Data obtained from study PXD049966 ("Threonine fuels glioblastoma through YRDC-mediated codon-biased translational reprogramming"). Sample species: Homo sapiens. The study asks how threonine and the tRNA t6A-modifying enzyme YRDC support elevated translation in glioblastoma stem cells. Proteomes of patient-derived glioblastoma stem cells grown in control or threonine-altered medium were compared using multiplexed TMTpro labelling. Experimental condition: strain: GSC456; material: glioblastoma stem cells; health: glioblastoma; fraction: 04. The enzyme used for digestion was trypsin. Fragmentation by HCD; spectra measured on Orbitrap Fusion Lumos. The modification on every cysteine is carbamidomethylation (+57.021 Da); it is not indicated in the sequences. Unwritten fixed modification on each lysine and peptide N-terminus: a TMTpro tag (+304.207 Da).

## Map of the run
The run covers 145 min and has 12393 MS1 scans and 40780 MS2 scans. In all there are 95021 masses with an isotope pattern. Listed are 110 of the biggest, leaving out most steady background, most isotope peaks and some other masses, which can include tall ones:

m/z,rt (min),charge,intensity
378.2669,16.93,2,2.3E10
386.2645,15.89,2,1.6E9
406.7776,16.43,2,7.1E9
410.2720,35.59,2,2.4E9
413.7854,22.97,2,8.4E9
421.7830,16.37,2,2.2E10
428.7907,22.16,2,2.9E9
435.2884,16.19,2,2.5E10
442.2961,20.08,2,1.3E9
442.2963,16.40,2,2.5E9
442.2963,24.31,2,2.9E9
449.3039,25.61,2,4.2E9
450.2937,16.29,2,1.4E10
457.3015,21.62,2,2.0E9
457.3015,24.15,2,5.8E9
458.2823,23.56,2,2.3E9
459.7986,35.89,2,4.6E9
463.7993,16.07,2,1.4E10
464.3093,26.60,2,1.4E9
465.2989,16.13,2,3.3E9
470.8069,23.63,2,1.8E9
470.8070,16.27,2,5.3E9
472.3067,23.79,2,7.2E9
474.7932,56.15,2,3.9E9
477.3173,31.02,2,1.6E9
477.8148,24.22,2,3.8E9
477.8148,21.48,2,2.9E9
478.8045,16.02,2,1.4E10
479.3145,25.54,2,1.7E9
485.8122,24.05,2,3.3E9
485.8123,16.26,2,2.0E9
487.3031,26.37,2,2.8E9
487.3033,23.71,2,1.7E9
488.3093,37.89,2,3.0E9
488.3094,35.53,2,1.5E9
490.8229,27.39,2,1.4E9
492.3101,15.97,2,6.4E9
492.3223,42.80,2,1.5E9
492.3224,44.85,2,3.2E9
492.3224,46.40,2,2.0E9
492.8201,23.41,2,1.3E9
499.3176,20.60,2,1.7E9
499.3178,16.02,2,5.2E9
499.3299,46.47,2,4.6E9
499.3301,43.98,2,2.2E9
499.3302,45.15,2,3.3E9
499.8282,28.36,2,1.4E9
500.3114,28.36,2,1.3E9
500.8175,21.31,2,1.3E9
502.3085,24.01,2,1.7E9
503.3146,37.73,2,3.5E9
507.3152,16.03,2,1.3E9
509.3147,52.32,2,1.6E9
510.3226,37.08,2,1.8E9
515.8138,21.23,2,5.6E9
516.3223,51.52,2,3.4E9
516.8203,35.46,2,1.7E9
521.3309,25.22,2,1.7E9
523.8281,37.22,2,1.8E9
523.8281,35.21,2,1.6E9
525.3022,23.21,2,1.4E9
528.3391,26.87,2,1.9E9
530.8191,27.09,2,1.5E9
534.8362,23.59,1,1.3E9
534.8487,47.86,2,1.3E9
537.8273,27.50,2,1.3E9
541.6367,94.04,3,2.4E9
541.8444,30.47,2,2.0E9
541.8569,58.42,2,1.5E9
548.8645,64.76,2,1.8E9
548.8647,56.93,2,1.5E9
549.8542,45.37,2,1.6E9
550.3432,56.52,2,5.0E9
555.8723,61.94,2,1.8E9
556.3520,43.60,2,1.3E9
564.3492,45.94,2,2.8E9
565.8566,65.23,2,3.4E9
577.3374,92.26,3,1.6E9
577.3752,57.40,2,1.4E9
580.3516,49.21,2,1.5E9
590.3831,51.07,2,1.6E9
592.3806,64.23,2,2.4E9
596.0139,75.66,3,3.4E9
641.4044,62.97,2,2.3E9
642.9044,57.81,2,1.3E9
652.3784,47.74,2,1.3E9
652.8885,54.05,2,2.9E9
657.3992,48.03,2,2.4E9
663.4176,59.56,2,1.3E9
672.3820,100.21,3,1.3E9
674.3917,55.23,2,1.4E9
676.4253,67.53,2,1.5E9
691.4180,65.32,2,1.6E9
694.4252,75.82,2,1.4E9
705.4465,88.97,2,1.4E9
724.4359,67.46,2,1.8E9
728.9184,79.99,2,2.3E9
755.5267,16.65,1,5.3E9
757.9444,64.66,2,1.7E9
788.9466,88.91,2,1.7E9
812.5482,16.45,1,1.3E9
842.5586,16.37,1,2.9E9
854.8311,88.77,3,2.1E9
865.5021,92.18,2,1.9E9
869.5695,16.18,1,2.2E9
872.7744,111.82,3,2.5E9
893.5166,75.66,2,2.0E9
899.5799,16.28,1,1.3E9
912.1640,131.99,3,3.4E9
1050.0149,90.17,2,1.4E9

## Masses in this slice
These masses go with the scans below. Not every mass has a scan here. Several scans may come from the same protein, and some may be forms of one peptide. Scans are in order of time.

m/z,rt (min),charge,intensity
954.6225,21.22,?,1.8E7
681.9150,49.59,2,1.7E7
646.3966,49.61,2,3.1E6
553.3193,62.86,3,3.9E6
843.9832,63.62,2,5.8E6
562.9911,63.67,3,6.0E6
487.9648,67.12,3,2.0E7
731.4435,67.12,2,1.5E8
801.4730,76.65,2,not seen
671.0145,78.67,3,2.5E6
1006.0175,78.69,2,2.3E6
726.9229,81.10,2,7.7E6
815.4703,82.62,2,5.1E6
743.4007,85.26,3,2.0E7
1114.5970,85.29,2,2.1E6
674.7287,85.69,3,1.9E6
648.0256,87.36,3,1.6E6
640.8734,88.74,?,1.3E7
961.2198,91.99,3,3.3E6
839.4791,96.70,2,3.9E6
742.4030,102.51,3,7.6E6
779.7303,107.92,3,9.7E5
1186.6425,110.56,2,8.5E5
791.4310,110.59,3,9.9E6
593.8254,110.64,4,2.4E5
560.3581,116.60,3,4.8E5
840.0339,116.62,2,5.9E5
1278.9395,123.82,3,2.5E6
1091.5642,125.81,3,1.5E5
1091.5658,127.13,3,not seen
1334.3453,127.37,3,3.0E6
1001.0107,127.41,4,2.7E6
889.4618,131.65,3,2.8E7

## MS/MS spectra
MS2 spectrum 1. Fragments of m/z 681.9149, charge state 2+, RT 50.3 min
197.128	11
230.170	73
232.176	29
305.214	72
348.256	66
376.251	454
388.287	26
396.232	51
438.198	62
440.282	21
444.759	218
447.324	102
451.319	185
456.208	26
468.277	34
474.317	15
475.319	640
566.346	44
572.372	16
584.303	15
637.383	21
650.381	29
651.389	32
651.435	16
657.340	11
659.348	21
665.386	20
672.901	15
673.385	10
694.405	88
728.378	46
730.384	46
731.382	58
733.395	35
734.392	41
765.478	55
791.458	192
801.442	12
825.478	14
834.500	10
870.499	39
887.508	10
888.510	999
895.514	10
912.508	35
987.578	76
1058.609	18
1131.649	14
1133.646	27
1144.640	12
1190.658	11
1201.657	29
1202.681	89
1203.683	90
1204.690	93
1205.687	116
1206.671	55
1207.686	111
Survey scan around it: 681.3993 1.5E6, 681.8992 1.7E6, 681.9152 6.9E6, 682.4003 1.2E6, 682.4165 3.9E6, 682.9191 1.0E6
ID: AVPPGADK (prob. 99%)
Protein: Small ribosomal subunit protein eS10 (RPS10, P46783)
Peak assignments:
888.510 y6
475.319 b2
376.251 b1
444.759 y6++
791.458 y5
451.319 y1
447.324 a2
694.405 y4
987.578 y7
305.214 cleaved tag
348.256 a1
438.198 internal PPGAD
396.232 y5++
566.346 y2
870.499 y6-H2O
912.508 b7
637.383 y3
572.372 b3
197.128 internal VP

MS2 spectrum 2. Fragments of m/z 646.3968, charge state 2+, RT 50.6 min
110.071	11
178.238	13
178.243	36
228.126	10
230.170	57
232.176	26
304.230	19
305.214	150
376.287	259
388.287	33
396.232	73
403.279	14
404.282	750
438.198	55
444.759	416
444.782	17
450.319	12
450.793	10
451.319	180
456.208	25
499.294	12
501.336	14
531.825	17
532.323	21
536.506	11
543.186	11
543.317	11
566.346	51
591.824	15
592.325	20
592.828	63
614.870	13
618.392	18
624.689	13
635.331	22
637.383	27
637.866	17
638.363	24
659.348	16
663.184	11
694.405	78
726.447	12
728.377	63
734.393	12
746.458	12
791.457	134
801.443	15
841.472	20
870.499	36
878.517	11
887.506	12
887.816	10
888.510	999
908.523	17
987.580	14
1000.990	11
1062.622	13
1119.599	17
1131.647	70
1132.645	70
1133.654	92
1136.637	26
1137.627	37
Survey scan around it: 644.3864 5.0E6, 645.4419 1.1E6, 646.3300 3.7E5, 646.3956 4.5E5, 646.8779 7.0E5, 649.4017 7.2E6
Compared with scan 1, this peptide measures about 71.04 Da lighter. The two peak together, so the shorter may have broken off the longer in the ion source. Recurring here: scan 1's y1, y2, y3, y4, y5, y5++, y6 and y6++. Shifted by that mass: scan 1's b2 to 404.282 (b1 here), b3 to 501.336 (b2 here), b7 to 841.472 (b6 here).
ID: VPPGADK (prob. 99%)
Protein: Small ribosomal subunit protein eS10 (RPS10, P46783) (or a close relative)
Peak assignments:
888.510 y6
404.282 b1
444.759 y6++
376.287 a1
451.319 y1
305.214 cleaved tag
791.457 y5
694.405 y4
396.232 y5++
438.198 internal PPGAD
566.346 y2
870.499 y6-H2O
637.383 y3
841.472 b6
501.336 b2
726.447 b5

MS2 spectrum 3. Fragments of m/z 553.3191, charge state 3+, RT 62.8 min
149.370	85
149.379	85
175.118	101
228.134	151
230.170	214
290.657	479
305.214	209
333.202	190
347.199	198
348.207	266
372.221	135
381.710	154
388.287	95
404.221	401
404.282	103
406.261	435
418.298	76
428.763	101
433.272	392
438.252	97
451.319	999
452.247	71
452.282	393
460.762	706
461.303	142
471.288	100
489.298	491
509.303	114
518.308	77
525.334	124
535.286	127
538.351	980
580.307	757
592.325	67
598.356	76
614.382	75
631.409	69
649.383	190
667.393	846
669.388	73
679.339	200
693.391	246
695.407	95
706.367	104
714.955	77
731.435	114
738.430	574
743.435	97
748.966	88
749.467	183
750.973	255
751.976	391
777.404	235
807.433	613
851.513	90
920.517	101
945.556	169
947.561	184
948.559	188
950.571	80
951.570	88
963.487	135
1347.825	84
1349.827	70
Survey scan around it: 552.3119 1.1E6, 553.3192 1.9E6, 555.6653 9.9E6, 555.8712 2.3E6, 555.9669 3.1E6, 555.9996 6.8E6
ID: QM(ox)INLAESK (prob. 99%)
Protein: MORC family CW-type zinc finger protein 3 (MORC3, Q14149)
Peak assignments:
451.319 y1
538.351 y2
667.393 y3
580.307 b2
807.433 b4
738.430 y4
433.272 b1
693.391 b3
305.214 cleaved tag
649.383 y3-H2O
228.134 internal IN
920.517 b5
743.435 b4-CH4SO
851.513 y5

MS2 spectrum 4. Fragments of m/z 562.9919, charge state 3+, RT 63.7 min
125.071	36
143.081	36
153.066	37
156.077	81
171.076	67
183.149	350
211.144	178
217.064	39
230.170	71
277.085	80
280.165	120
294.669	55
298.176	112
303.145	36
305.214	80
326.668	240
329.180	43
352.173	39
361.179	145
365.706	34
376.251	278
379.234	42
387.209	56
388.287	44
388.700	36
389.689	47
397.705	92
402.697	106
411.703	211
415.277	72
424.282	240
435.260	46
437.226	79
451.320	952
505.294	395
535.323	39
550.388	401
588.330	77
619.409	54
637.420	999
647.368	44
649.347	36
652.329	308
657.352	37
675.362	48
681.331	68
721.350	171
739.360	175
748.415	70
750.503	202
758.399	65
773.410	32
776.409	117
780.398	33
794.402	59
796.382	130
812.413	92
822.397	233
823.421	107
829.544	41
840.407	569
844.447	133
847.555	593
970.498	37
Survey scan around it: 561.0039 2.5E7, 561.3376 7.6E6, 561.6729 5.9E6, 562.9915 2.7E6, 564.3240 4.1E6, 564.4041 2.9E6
ID: AEM(ox)STPLSVK (prob. 99%)
Protein: Receptor-interacting serine/threonine-protein kinase 1 (RIPK1, Q13546)
Peak assignments:
637.420 y3
451.320 y1
847.555 y5
840.407 b5
550.388 y2
505.294 b2
183.149 internal PL-CO
652.329 b3
376.251 b1
424.282 y5++
822.397 b5-H2O
750.503 y4
211.144 internal PL
739.360 b4
721.350 b4-H2O
280.165 internal PLS-H2O
776.409 b5-CH4SO
298.176 internal PLS
812.413 a5
305.214 cleaved tag
277.085 internal EM(ox)
588.330 b3-CH4SO
415.277 y5-H2O++
619.409 y3-H2O
675.362 b4-CH4SO
829.544 y5-H2O

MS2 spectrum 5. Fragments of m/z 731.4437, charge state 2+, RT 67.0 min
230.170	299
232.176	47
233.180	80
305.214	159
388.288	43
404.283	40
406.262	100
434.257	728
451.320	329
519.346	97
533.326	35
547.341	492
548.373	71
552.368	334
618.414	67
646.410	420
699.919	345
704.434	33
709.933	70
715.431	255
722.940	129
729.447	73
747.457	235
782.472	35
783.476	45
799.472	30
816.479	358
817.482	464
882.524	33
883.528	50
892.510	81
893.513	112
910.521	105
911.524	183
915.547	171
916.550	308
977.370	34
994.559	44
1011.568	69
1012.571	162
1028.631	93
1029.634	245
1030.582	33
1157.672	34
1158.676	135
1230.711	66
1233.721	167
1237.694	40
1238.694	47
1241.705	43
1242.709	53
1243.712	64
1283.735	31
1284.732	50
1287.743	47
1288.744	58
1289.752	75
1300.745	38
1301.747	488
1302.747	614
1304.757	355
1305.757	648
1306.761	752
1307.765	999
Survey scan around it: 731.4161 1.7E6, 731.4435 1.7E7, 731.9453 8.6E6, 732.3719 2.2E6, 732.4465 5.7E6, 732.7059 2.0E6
ID: EIVTYTK (prob. 99%)
Protein: Isoform 2B of Cytoplasmic dynein 1 intermediate chain 2 (DYNC1I2, Q13409-2) (or a close relative)
Peak assignments:
434.257 b1
547.341 b2
646.410 b3
816.479 y4
552.368 y2
451.320 y1
715.431 y3
747.457 b4
915.547 y5
305.214 cleaved tag
910.521 b5
406.262 a1
519.346 a2
1028.631 y6
892.510 b5-H2O
729.447 b4-H2O
1011.568 b6
618.414 a3
882.524 a5

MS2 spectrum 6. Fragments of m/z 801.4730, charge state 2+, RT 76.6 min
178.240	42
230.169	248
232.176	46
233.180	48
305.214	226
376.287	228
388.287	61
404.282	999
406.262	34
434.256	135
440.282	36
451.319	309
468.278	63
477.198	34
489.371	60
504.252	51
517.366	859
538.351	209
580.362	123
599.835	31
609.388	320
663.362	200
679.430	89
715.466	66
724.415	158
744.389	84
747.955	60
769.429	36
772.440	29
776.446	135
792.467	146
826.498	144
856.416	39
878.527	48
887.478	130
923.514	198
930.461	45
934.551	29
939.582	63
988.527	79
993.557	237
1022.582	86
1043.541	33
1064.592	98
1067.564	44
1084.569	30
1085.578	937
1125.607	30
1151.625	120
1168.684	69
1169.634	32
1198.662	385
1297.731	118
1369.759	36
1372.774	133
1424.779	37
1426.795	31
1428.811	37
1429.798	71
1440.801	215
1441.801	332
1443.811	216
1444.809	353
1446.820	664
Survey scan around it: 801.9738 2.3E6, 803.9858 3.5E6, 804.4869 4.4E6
ID: VLPTYDASK (prob. 99%)
Protein: Filamin-B (FLNB, O75369)
Peak assignments:
404.282 b1
1085.578 y7
517.366 b2
1198.662 y8
609.388 y3
451.319 y1
993.557 b6
376.287 a1
305.214 cleaved tag
538.351 y2
724.415 y4
792.467 p-H2O++
887.478 y5
1151.625 b8
1064.592 b7
988.527 y6
715.466 b4
489.371 a2
878.527 b5
1067.564 y7-H2O
477.198 internal PTYD
599.835 y8++

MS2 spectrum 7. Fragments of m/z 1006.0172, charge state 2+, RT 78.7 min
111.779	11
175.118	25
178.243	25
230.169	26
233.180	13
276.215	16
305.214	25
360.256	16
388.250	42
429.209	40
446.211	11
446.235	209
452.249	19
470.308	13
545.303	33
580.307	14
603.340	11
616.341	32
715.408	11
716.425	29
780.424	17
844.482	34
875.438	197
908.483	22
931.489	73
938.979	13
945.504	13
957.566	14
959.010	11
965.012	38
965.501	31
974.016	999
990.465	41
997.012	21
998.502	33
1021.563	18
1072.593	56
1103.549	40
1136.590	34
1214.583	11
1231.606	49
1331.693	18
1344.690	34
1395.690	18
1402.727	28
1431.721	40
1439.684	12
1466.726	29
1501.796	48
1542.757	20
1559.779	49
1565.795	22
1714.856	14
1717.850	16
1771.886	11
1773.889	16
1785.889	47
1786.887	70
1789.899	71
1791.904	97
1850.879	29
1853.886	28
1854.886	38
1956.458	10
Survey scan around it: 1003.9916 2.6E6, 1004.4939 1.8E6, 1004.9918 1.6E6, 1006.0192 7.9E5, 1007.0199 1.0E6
ID: M(ox)QSLQLDCVAVPSSR (prob. 99%)
Protein: Receptor-interacting serine/threonine-protein kinase 1 (RIPK1, Q13546)
Peak assignments:
974.016 p-CH4SO++
446.235 y4
875.438 y8
1072.593 b7-CH4SO
1231.606 y11
1559.779 y14
1501.796 b11-CH4SO
990.465 y9
1103.549 y10
1431.721 y13
429.209 y4-NH3
844.482 b5-CH4SO
1344.690 y12
1136.590 b7
545.303 y5
616.341 y6
1466.726 b10
716.425 b4-CH4SO
1402.727 b10-CH4SO
175.118 y1
305.214 cleaved tag
908.483 b5
1565.795 b11
997.012 p-H2O++
1542.757 y14-NH3
452.249 b1
1021.563 b6
1395.690 b9
1331.693 b9-CH4SO
780.424 b4
957.566 b6-CH4SO
580.307 b2
715.408 y7
603.340 b3-CH4SO
1214.583 y11-NH3

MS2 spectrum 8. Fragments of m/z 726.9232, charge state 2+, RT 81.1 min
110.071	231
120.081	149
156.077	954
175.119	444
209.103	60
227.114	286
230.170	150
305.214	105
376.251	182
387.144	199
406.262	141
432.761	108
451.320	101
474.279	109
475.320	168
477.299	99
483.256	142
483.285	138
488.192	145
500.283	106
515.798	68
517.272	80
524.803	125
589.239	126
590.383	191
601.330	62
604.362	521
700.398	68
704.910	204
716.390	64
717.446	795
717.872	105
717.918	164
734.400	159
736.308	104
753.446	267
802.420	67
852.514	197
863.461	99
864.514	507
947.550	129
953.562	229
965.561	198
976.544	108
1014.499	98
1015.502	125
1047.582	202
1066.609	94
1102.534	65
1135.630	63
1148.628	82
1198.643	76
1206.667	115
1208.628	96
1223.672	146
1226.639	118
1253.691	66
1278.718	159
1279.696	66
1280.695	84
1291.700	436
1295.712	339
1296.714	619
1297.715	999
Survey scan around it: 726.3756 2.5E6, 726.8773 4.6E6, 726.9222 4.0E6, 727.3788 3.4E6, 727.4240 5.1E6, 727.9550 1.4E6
ID: TALYVTPLDR (prob. 99%)
Protein: CGG triplet repeat-binding protein 1 (CGGBP1, Q9UFW8)
Peak assignments:
175.119 y1
753.446 b4
953.562 b6
1047.582 y9
852.514 b5
590.383 b3
717.918 p-H2O++
1278.718 b9
483.256 y4-NH3
406.262 b1
976.544 y8
500.283 y4
305.214 cleaved tag
477.299 b2
863.461 y7
700.398 y6
601.330 y5

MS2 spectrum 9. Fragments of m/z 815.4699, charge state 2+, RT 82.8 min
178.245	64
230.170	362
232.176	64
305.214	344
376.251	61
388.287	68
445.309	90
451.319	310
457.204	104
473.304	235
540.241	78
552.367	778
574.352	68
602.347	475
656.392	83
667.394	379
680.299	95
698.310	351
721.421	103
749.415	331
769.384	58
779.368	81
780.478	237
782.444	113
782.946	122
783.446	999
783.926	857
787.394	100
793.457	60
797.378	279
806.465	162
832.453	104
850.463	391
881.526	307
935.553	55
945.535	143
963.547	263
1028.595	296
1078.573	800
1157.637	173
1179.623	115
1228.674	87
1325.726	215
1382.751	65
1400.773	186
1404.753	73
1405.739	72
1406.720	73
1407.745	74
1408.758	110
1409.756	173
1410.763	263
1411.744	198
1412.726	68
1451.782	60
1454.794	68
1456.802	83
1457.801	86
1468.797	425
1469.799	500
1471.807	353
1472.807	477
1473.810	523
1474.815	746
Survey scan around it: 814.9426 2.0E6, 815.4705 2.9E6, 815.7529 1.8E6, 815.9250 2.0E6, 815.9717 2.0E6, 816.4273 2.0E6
ID: PAEFTIDTK (prob. 99%)
Protein: Filamin-B (FLNB, O75369)
Peak assignments:
1078.573 b7
552.367 y2
602.347 b3
850.463 b5
667.394 y3
305.214 cleaved tag
749.415 b4
451.319 y1
881.526 y5
1028.595 y6
963.547 b6
780.478 y4
473.304 b2
1157.637 y7
806.465 p-H2O++
945.535 b6-H2O
1179.623 b8
832.453 b5-H2O
721.421 a4
445.309 a2
1228.674 y8
574.352 a3
935.553 a6

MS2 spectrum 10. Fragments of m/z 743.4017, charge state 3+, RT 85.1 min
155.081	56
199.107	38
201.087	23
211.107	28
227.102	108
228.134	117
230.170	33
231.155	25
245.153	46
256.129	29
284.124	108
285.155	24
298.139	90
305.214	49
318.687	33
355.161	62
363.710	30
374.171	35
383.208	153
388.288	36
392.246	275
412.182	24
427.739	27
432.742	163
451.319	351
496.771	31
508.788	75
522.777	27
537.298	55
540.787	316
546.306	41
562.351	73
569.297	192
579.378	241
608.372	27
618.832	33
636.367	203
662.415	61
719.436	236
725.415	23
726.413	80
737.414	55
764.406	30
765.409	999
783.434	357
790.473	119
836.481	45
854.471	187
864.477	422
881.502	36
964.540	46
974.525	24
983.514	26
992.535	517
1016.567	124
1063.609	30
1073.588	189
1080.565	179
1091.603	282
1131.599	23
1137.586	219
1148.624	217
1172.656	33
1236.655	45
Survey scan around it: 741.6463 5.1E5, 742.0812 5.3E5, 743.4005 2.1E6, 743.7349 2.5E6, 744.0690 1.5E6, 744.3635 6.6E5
ID: SPFEVQVGPEAGM(ox)QK (prob. 99%)
Protein: Filamin-B (FLNB, O75369)
Peak assignments:
765.409 b4
992.535 b6
864.477 b5
783.434 y4
451.319 y1
540.787 y7++
1091.603 b7
392.246 b1
579.378 y2
719.436 y4-CH4SO
1137.586 y8
1148.624 b8
636.367 b3
569.297 y8++
1073.588 b7-H2O
854.471 y5
1080.565 y7
1016.567 y7-CH4SO
790.473 y5-CH4SO
228.134 internal VQ
227.102 internal PE
284.124 internal GPE
298.139 internal PEA
726.413 y3
508.788 y7-CH4SO++
562.351 y2-NH3
355.161 internal GPEA
662.415 y3-CH4SO
155.081 internal GP
737.414 a4
537.298 y8-CH4SO++
305.214 cleaved tag
964.540 a6
1236.655 y9
836.481 a5
199.107 internal PE-CO
374.171 internal PFE
618.832 y9++
1172.656 y9-CH4SO
363.710 y3++
1063.609 a7
608.372 a3
427.739 y5++
983.514 y6
285.155 internal QVG
974.525 b6-H2O
201.087 internal EA
1131.599 b8-NH3

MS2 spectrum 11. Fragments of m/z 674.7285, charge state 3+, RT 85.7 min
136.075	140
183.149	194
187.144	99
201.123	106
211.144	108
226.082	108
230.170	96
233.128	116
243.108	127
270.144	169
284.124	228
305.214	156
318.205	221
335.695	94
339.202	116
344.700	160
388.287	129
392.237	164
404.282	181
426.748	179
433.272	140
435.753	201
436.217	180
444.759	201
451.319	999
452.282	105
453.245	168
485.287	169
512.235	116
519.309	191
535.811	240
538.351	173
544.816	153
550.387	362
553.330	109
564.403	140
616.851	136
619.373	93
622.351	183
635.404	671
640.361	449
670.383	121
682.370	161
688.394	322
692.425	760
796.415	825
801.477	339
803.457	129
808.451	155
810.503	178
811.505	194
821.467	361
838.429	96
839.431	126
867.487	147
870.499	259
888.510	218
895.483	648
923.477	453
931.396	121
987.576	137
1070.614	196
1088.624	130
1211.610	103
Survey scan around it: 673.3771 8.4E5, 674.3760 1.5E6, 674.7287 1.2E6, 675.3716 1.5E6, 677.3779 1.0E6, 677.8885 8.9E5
ID: AGPGTLSVTIEGPSK (prob. 99%)
Protein: Filamin-B (FLNB, O75369)
Peak assignments:
451.319 y1
692.425 y4
635.404 y3
821.467 y5
801.477 b6
688.394 b5
870.499 b7-H2O
284.124 internal EGP
318.205 y3++
888.510 b7
1070.614 b9-H2O
538.351 y2
305.214 cleaved tag
433.272 b2
987.576 b8
1088.624 b9
803.457 y5-H2O
670.383 b5-H2O

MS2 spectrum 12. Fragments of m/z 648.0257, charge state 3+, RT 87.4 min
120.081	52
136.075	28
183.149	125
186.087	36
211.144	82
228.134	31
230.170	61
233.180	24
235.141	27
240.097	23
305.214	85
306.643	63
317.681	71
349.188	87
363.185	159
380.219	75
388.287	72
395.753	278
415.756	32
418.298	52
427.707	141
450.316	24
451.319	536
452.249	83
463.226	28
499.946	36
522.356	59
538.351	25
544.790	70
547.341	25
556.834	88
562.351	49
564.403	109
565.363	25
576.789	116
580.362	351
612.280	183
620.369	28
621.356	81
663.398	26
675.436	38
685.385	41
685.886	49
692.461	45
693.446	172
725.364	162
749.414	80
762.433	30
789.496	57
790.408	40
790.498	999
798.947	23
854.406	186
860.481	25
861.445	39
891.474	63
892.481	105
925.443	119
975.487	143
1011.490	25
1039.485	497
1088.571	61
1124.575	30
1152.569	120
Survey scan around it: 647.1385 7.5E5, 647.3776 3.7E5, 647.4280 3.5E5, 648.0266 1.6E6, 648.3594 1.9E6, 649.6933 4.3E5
ID: M(ox)CLEANIPLEK (prob. 99%)
Protein: CGG triplet repeat-binding protein 1 (CGGBP1, Q9UFW8)
Peak assignments:
790.498 y4
451.319 y1
1039.485 b6
580.362 y2
395.753 y4++
854.406 b4
612.280 b2
693.446 y3
725.364 b3
975.487 b6-CH4SO
183.149 internal IP-CO
1152.569 b7
925.443 b5
305.214 cleaved tag
452.249 b1
211.144 internal IP
1088.571 b7-CH4SO
562.351 y2-H2O
790.408 b4-CH4SO
861.445 b5-CH4SO
675.436 y3-H2O
186.087 internal AN
228.134 internal NI
1124.575 a7
1011.490 a6

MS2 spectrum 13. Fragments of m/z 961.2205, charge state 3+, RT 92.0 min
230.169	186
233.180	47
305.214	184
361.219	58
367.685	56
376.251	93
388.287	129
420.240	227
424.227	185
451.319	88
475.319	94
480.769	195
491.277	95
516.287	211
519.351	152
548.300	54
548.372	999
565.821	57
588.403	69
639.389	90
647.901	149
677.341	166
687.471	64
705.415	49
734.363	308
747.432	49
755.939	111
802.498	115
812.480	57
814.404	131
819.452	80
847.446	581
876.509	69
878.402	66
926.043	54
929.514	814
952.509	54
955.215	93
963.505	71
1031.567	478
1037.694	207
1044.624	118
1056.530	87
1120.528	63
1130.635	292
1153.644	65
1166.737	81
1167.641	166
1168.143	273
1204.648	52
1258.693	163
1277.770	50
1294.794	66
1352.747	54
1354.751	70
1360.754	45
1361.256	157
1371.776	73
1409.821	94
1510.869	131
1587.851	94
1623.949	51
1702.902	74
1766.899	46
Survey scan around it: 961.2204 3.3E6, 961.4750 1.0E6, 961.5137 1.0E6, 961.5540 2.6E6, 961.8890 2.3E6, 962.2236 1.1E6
ID: DAGEGLLAVQITDQEGKPK (prob. 99%)
Protein: Filamin-B (FLNB, O75369)
Peak assignments:
548.372 y2
847.446 b6
1031.567 b8
734.363 b5
1130.635 b9
1168.143 b17++ M+1
420.240 b1
1037.694 y4
305.214 cleaved tag
677.341 b4
1167.641 b17++
1258.693 b10
519.351 y4++
647.901 y6++
1510.869 y8
755.939 y8++
491.277 b2
1587.851 b13
1409.821 y7
955.215 p-H2O+++
639.389 y6-NH3++
451.319 y1
1166.737 y5
819.452 a6
1371.776 b11
1354.751 b11-NH3
876.509 y10++
1294.794 y6
812.480 y9++
926.043 y11++
548.300 b3
1623.949 y9
1277.770 y6-NH3
705.415 y7++
747.432 y8-NH3++

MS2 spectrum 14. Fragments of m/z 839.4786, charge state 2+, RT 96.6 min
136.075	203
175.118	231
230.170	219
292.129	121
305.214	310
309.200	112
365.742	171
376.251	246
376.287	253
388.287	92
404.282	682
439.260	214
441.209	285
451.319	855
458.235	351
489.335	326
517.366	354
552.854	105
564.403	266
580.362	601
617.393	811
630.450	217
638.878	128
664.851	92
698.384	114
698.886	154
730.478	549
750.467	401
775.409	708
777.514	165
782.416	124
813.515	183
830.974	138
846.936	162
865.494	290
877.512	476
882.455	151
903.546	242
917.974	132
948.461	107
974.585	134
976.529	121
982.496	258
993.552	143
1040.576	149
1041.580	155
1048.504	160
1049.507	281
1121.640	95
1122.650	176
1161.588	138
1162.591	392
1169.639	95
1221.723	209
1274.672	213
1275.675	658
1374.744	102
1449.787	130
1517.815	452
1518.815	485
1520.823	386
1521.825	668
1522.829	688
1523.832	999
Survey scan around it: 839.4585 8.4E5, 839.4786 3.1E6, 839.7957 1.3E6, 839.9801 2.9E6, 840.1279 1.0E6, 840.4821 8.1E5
ID: VIITGDAFVPGER (prob. 99%)
Protein: Lysocardiolipin acyltransferase 1 (LCLAT1, Q6UWP7)
Peak assignments:
775.409 y7
404.282 b1
517.366 b2
458.235 y4
305.214 cleaved tag
441.209 y4-NH3
376.287 a1
903.546 b6
175.118 y1
630.450 b3
1274.672 y12
1048.504 y10
1161.588 y11
974.585 b7
Another precursor seems to contribute: AIQIM(ox)YQNLQQDGLEK/3 at m/z 839.46, with y1 451.319, b2 489.335, y2 580.362, b3 617.393, b4 730.478, y4 750.467, y5 865.494, b5 877.512, y6 993.552, b6 1040.576

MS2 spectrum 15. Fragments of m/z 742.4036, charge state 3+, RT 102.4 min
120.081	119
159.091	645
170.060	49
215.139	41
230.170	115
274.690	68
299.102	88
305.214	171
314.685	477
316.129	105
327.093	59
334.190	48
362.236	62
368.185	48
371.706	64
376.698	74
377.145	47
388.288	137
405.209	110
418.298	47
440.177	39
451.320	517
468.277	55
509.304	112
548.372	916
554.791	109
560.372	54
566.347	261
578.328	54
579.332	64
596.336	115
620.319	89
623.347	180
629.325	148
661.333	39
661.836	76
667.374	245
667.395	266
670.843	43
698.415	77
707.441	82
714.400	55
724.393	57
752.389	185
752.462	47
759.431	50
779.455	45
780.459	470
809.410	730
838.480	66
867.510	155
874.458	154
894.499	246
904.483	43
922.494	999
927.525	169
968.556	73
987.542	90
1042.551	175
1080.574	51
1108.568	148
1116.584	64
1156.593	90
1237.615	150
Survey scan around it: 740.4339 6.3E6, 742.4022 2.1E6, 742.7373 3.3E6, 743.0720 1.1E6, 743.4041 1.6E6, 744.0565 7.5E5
ID: YQAIFDNTTSLTDK (prob. 99%)
Protein: Receptor-interacting serine/threonine-protein kinase 1 (RIPK1, Q13546)
Peak assignments:
451.320 y1
780.459 b4
667.395 y3
566.347 y2
667.374 b3
1042.551 b6
305.214 cleaved tag
927.525 b5
867.510 y5
120.081 F immonium
596.336 b2
1156.593 b7
968.556 y6
468.277 b1
578.328 b2-H2O
752.462 a4
377.145 internal FDN

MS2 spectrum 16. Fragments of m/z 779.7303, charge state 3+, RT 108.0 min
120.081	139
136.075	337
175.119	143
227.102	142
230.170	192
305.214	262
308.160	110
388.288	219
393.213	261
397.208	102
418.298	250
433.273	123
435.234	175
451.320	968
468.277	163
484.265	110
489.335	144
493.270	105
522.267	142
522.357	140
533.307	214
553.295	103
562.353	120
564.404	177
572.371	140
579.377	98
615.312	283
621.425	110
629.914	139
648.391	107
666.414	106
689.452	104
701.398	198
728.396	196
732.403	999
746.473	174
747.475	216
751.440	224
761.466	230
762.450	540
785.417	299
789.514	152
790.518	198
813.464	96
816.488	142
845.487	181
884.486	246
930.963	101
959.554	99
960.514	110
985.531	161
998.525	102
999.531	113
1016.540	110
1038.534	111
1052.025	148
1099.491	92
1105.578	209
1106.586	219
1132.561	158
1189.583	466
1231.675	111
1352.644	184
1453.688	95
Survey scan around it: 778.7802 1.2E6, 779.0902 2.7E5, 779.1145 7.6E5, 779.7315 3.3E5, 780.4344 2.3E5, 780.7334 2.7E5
ID: YM(ox)IGVTYGGDDIPLSPYR (prob. 99%)
Protein: Filamin-B (FLNB, O75369)
Peak assignments:
732.403 y6
1189.583 y11
136.075 Y immonium
785.417 b4
615.312 b2
305.214 cleaved tag
884.486 b5
728.396 b3
1352.644 y12
845.487 y7
435.234 y3
468.277 b1
985.531 b6
1132.561 y10
175.119 y1
522.267 y4
960.514 y8
1453.688 y13

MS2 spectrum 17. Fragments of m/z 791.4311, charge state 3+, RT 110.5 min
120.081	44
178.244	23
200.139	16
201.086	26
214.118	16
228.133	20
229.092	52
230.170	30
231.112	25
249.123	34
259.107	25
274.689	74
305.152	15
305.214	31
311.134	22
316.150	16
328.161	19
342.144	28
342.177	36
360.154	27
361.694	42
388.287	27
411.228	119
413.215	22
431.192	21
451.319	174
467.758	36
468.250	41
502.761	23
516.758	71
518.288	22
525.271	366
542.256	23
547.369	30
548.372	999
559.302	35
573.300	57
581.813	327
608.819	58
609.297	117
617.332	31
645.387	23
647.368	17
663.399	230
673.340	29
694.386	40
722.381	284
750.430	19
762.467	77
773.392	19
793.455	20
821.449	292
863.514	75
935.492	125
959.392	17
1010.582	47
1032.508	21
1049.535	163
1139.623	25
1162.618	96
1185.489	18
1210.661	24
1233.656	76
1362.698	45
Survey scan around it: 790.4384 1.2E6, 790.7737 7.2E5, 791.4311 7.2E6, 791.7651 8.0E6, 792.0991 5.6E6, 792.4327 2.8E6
ID: SGCIVNNLAEFTVDPK (prob. 99%)
Protein: Filamin-B (FLNB, O75369)
Peak assignments:
548.372 y2
821.449 b5
722.381 b4
663.399 y3
451.319 y1
1049.535 b7
935.492 b6
609.297 b3
1162.618 b8
762.467 y4
1233.656 b9
863.514 y5
274.689 y2++
229.092 internal NN
1010.582 y6
1362.698 b10
120.081 F immonium
694.386 a4
342.177 internal NNL
249.123 internal FT
305.214 cleaved tag
201.086 internal AE
231.112 internal FT-H2O
1139.623 y7
1210.661 y8
645.387 y3-H2O
413.215 internal NNLA
1032.508 b7-NH3
793.455 a5
228.133 internal NL
328.161 internal VNN
214.118 internal VN
316.150 internal TVD
200.139 internal NL-CO

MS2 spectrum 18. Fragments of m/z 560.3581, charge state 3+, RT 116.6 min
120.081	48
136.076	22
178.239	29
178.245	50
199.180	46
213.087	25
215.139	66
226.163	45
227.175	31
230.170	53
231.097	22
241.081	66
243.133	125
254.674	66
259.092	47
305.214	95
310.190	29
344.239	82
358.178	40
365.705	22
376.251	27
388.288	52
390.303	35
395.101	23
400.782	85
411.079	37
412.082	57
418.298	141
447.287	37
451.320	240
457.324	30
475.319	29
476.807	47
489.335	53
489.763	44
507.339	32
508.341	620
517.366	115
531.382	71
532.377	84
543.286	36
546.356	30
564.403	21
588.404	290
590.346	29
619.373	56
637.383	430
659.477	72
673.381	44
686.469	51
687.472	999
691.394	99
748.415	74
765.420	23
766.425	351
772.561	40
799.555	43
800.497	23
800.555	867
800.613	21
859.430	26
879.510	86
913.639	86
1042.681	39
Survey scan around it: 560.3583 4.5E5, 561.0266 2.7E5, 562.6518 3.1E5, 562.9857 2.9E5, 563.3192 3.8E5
ID: LLGVIIEEGK (prob. 99%)
Protein: Receptor-interacting serine/threonine-protein kinase 1 (RIPK1, Q13546)
Peak assignments:
687.472 b4
800.555 b5
508.341 y2
637.383 y3
766.425 y4
588.404 b3
451.320 y1
418.298 b1
243.133 internal IE
305.214 cleaved tag
879.510 y5
913.639 b6
748.415 y4-H2O
659.477 a4
531.382 b2
254.674 y2++
241.081 internal EE-H2O
215.139 internal IE-CO
619.373 y3-H2O
259.092 internal EE
199.180 internal II-CO
226.163 y1++
772.561 a5
1042.681 b7
390.303 a1
227.175 internal II
310.190 y3-H2O++
231.097 internal EE-CO

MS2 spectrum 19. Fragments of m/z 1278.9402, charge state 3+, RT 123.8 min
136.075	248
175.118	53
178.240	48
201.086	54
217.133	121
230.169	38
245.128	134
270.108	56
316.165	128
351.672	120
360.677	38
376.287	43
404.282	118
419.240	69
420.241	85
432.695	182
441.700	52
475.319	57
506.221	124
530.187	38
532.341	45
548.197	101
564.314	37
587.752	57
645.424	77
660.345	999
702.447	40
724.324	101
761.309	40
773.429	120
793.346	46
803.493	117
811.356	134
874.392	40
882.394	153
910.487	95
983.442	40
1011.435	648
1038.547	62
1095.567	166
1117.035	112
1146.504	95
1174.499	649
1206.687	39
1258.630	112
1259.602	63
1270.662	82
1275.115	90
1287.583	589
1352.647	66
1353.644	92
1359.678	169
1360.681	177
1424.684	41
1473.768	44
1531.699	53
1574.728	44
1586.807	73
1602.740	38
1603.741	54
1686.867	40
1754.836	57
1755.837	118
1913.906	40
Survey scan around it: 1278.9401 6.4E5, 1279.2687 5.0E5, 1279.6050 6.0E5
ID: DGSCSAEYIPFAPGDYDVNITYGGAHIPGSPFR (prob. 99%)
Protein: Filamin-B (FLNB, O75369)
Peak assignments:
660.345 y6
1174.499 b8
1011.435 b7
1287.583 b9
136.075 Y immonium
1360.681 y13 M+1
1359.678 y13
1095.567 y11
882.394 b6
245.128 y4-NH3++
811.356 b5
316.165 internal PFA
773.429 y7
1117.035 y21++
1258.630 y12
724.324 b4
548.197 internal PGDYD
1146.504 a8
910.487 y8
420.241 b1
1586.807 y15
419.240 y3
1038.547 y10
270.108 internal PGD
1603.741 b12 M+1
201.086 internal AE
1531.699 b11
175.118 y1
793.346 b5-H2O
983.442 a7
1602.740 b12

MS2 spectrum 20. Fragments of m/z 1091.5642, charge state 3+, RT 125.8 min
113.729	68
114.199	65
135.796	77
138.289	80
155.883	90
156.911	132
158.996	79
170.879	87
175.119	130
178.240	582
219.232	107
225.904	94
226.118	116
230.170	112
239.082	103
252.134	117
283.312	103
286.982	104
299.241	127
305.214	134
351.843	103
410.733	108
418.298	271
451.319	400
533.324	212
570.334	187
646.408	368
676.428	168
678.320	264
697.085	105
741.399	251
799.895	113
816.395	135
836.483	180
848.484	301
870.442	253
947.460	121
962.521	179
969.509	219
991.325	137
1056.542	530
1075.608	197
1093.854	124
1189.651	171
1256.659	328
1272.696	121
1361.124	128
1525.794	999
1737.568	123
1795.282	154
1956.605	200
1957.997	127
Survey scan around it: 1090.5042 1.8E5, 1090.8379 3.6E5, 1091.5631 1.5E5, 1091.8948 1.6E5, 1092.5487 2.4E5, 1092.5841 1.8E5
ID: LDLW(ox)NLNNDTEVPTASISVEGNPALNR (prob. 90%)
Protein: Isoform 2B of Cytoplasmic dynein 1 intermediate chain 2 (DYNC1I2, Q13409-2) (or a close relative)
Peak assignments:
1525.794 y15
1056.542 y10
646.408 b3
1256.659 y12
848.484 b4
418.298 b1
870.442 y8
741.399 y7
969.509 y9
533.324 b2
1075.608 b6
570.334 y5
962.521 b5
1189.651 b7
305.214 cleaved tag
175.119 y1

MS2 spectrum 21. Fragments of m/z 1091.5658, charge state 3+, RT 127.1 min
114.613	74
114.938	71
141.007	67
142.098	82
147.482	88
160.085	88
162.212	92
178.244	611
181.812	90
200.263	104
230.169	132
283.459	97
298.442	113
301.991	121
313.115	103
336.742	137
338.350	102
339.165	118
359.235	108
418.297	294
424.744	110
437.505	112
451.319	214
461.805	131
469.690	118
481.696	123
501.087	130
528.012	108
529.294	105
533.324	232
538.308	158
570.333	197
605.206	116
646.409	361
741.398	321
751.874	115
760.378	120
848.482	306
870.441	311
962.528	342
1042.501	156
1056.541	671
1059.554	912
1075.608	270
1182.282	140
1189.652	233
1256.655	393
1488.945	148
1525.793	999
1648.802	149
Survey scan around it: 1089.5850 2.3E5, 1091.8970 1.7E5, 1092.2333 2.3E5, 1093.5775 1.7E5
The same precursor as scan 20. Shared peaks include scan 20's b6, b7, y5, y7, y8, y10, y12 and y15.
ID: LDLW(ox)NLNNDTEVPTASISVEGNPALNR (prob. 90%)
Protein: Isoform 2B of Cytoplasmic dynein 1 intermediate chain 2 (DYNC1I2, Q13409-2) (or a close relative)
Peak assignments:
1525.793 y15
1056.541 y10
1256.655 y12
646.409 b3
962.528 b5
741.398 y7
870.441 y8
848.482 b4
418.297 b1
1075.608 b6
1189.652 b7
533.324 b2
570.333 y5
1648.802 b11

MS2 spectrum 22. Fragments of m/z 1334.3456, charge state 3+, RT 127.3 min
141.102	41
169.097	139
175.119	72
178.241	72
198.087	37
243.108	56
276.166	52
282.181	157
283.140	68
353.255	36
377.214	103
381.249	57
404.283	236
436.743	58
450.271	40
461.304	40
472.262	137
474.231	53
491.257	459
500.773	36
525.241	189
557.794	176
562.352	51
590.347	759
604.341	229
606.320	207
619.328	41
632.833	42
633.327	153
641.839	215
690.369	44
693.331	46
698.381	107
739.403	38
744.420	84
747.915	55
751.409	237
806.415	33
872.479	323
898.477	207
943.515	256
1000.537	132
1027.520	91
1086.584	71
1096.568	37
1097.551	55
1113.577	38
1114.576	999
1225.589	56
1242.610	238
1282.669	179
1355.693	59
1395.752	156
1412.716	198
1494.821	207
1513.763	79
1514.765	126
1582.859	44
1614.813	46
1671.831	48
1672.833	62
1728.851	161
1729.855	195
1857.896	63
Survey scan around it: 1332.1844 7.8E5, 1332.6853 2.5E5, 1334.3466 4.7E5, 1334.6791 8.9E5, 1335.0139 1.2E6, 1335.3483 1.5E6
ID: VGEPGQAGNPALVSAYGTGLEGGTTGIQSEFFINTTR (prob. 99%)
Protein: Filamin-B (FLNB, O75369)
Peak assignments:
1114.576 b9
590.347 b3
491.257 y4
872.479 b6
943.515 b7
1242.610 y10
751.409 y6
404.283 b1
604.341 y5
898.477 y7
1494.821 b13
1412.716 y12
1729.855 y16 M+1
525.241 internal PGQAGN
1282.669 b11
1728.851 y16
282.181 internal PAL
1395.752 b12
169.097 internal PA
1000.537 b8
1514.765 y13 M+1
377.214 y3
1027.520 y8
744.420 b5
1513.763 y13
175.119 y1
1086.584 a9
283.140 internal PGQ
1857.896 y17
1672.833 y15 M+1
1355.693 y11
381.249 internal PALV
1225.589 y10-NH3
243.108 internal AGN
1097.551 b9-NH3
474.231 y4-NH3
276.166 y2
562.352 a3
1671.831 y15
1614.813 y14
141.102 internal PA-CO
461.304 b2
1096.568 b9-H2O

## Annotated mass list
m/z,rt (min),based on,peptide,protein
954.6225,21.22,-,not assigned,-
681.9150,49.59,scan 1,AVPPGADK,RPS10
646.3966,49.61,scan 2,VPPGADK,RPS10 (or a close relative)
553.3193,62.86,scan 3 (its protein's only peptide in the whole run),QM(ox)INLAESK,MORC3 (rests on one peptide)
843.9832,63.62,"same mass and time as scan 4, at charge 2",AEM(ox)STPLSVK,RIPK1
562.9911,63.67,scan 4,AEM(ox)STPLSVK,RIPK1
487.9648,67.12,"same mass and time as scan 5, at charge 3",EIVTYTK,DYNC1I2 (or a close relative)
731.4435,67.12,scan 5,EIVTYTK,DYNC1I2 (or a close relative)
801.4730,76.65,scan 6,VLPTYDASK,FLNB
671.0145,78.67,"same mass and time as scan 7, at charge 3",M(ox)QSLQLDCVAVPSSR,RIPK1
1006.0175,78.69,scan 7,M(ox)QSLQLDCVAVPSSR,RIPK1
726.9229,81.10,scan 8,TALYVTPLDR,CGGBP1
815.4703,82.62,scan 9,PAEFTIDTK,FLNB
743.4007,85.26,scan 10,SPFEVQVGPEAGM(ox)QK,FLNB
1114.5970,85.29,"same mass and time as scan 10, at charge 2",SPFEVQVGPEAGM(ox)QK,FLNB
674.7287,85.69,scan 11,AGPGTLSVTIEGPSK,FLNB
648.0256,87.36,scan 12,M(ox)CLEANIPLEK,CGGBP1
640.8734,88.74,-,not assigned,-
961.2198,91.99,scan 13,DAGEGLLAVQITDQEGKPK,FLNB
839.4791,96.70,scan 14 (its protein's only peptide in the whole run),VIITGDAFVPGER,LCLAT1 (rests on one peptide)
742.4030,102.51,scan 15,YQAIFDNTTSLTDK,RIPK1
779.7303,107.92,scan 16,YM(ox)IGVTYGGDDIPLSPYR,FLNB
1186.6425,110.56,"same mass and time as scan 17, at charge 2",SGCIVNNLAEFTVDPK,FLNB
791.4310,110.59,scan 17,SGCIVNNLAEFTVDPK,FLNB
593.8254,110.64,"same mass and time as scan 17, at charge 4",SGCIVNNLAEFTVDPK,FLNB
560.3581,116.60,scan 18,LLGVIIEEGK,RIPK1
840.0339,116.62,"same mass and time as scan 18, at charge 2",LLGVIIEEGK,RIPK1
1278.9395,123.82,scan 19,DGSCSAEYIPFAPGDYDVNITYGGAHIPGSPFR,FLNB
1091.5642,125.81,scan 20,LDLW(ox)NLNNDTEVPTASISVEGNPALNR,DYNC1I2 (or a close relative)
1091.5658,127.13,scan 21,LDLW(ox)NLNNDTEVPTASISVEGNPALNR,DYNC1I2 (or a close relative)
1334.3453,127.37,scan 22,VGEPGQAGNPALVSAYGTGLEGGTTGIQSEFFINTTR,FLNB
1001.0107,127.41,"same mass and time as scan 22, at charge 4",VGEPGQAGNPALVSAYGTGLEGGTTGIQSEFFINTTR,FLNB
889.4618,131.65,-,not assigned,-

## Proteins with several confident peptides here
- Scans 1 and 2: 2 peptides of Small ribosomal subunit protein eS10 (RPS10, P46783). These scans cover residues 131-138 of its 165 residues. 1 of the peptides could also come from a close relative.
- Scans 4, 7, 15 and 18: 4 peptides of Receptor-interacting serine/threonine-protein kinase 1 (RIPK1, Q13546). These scans cover residues 78-87, 106-115, 318-332 and 572-585 of its 671 residues.
- Scans 5, 20 and 21: 2 peptides of Isoform 2B of Cytoplasmic dynein 1 intermediate chain 2 (DYNC1I2, Q13409-2). These scans cover residues 146-152 and 543-569 of its 632 residues. Each could also come from a close relative.
- Scans 6, 9, 10, 11, 13, 16, 17, 19 and 22: 9 peptides of Filamin-B (FLNB, O75369). These scans cover residues 537-551, 658-673, 1058-1066, 1380-1412, 1511-1519, 1546-1564, 1588-1605 and 2375-2426 of its 2602 residues.
- Scans 8 and 12: 2 peptides of CGG triplet repeat-binding protein 1 (CGGBP1, Q9UFW8). These scans cover residues 17-26 and 110-120 of its 167 residues.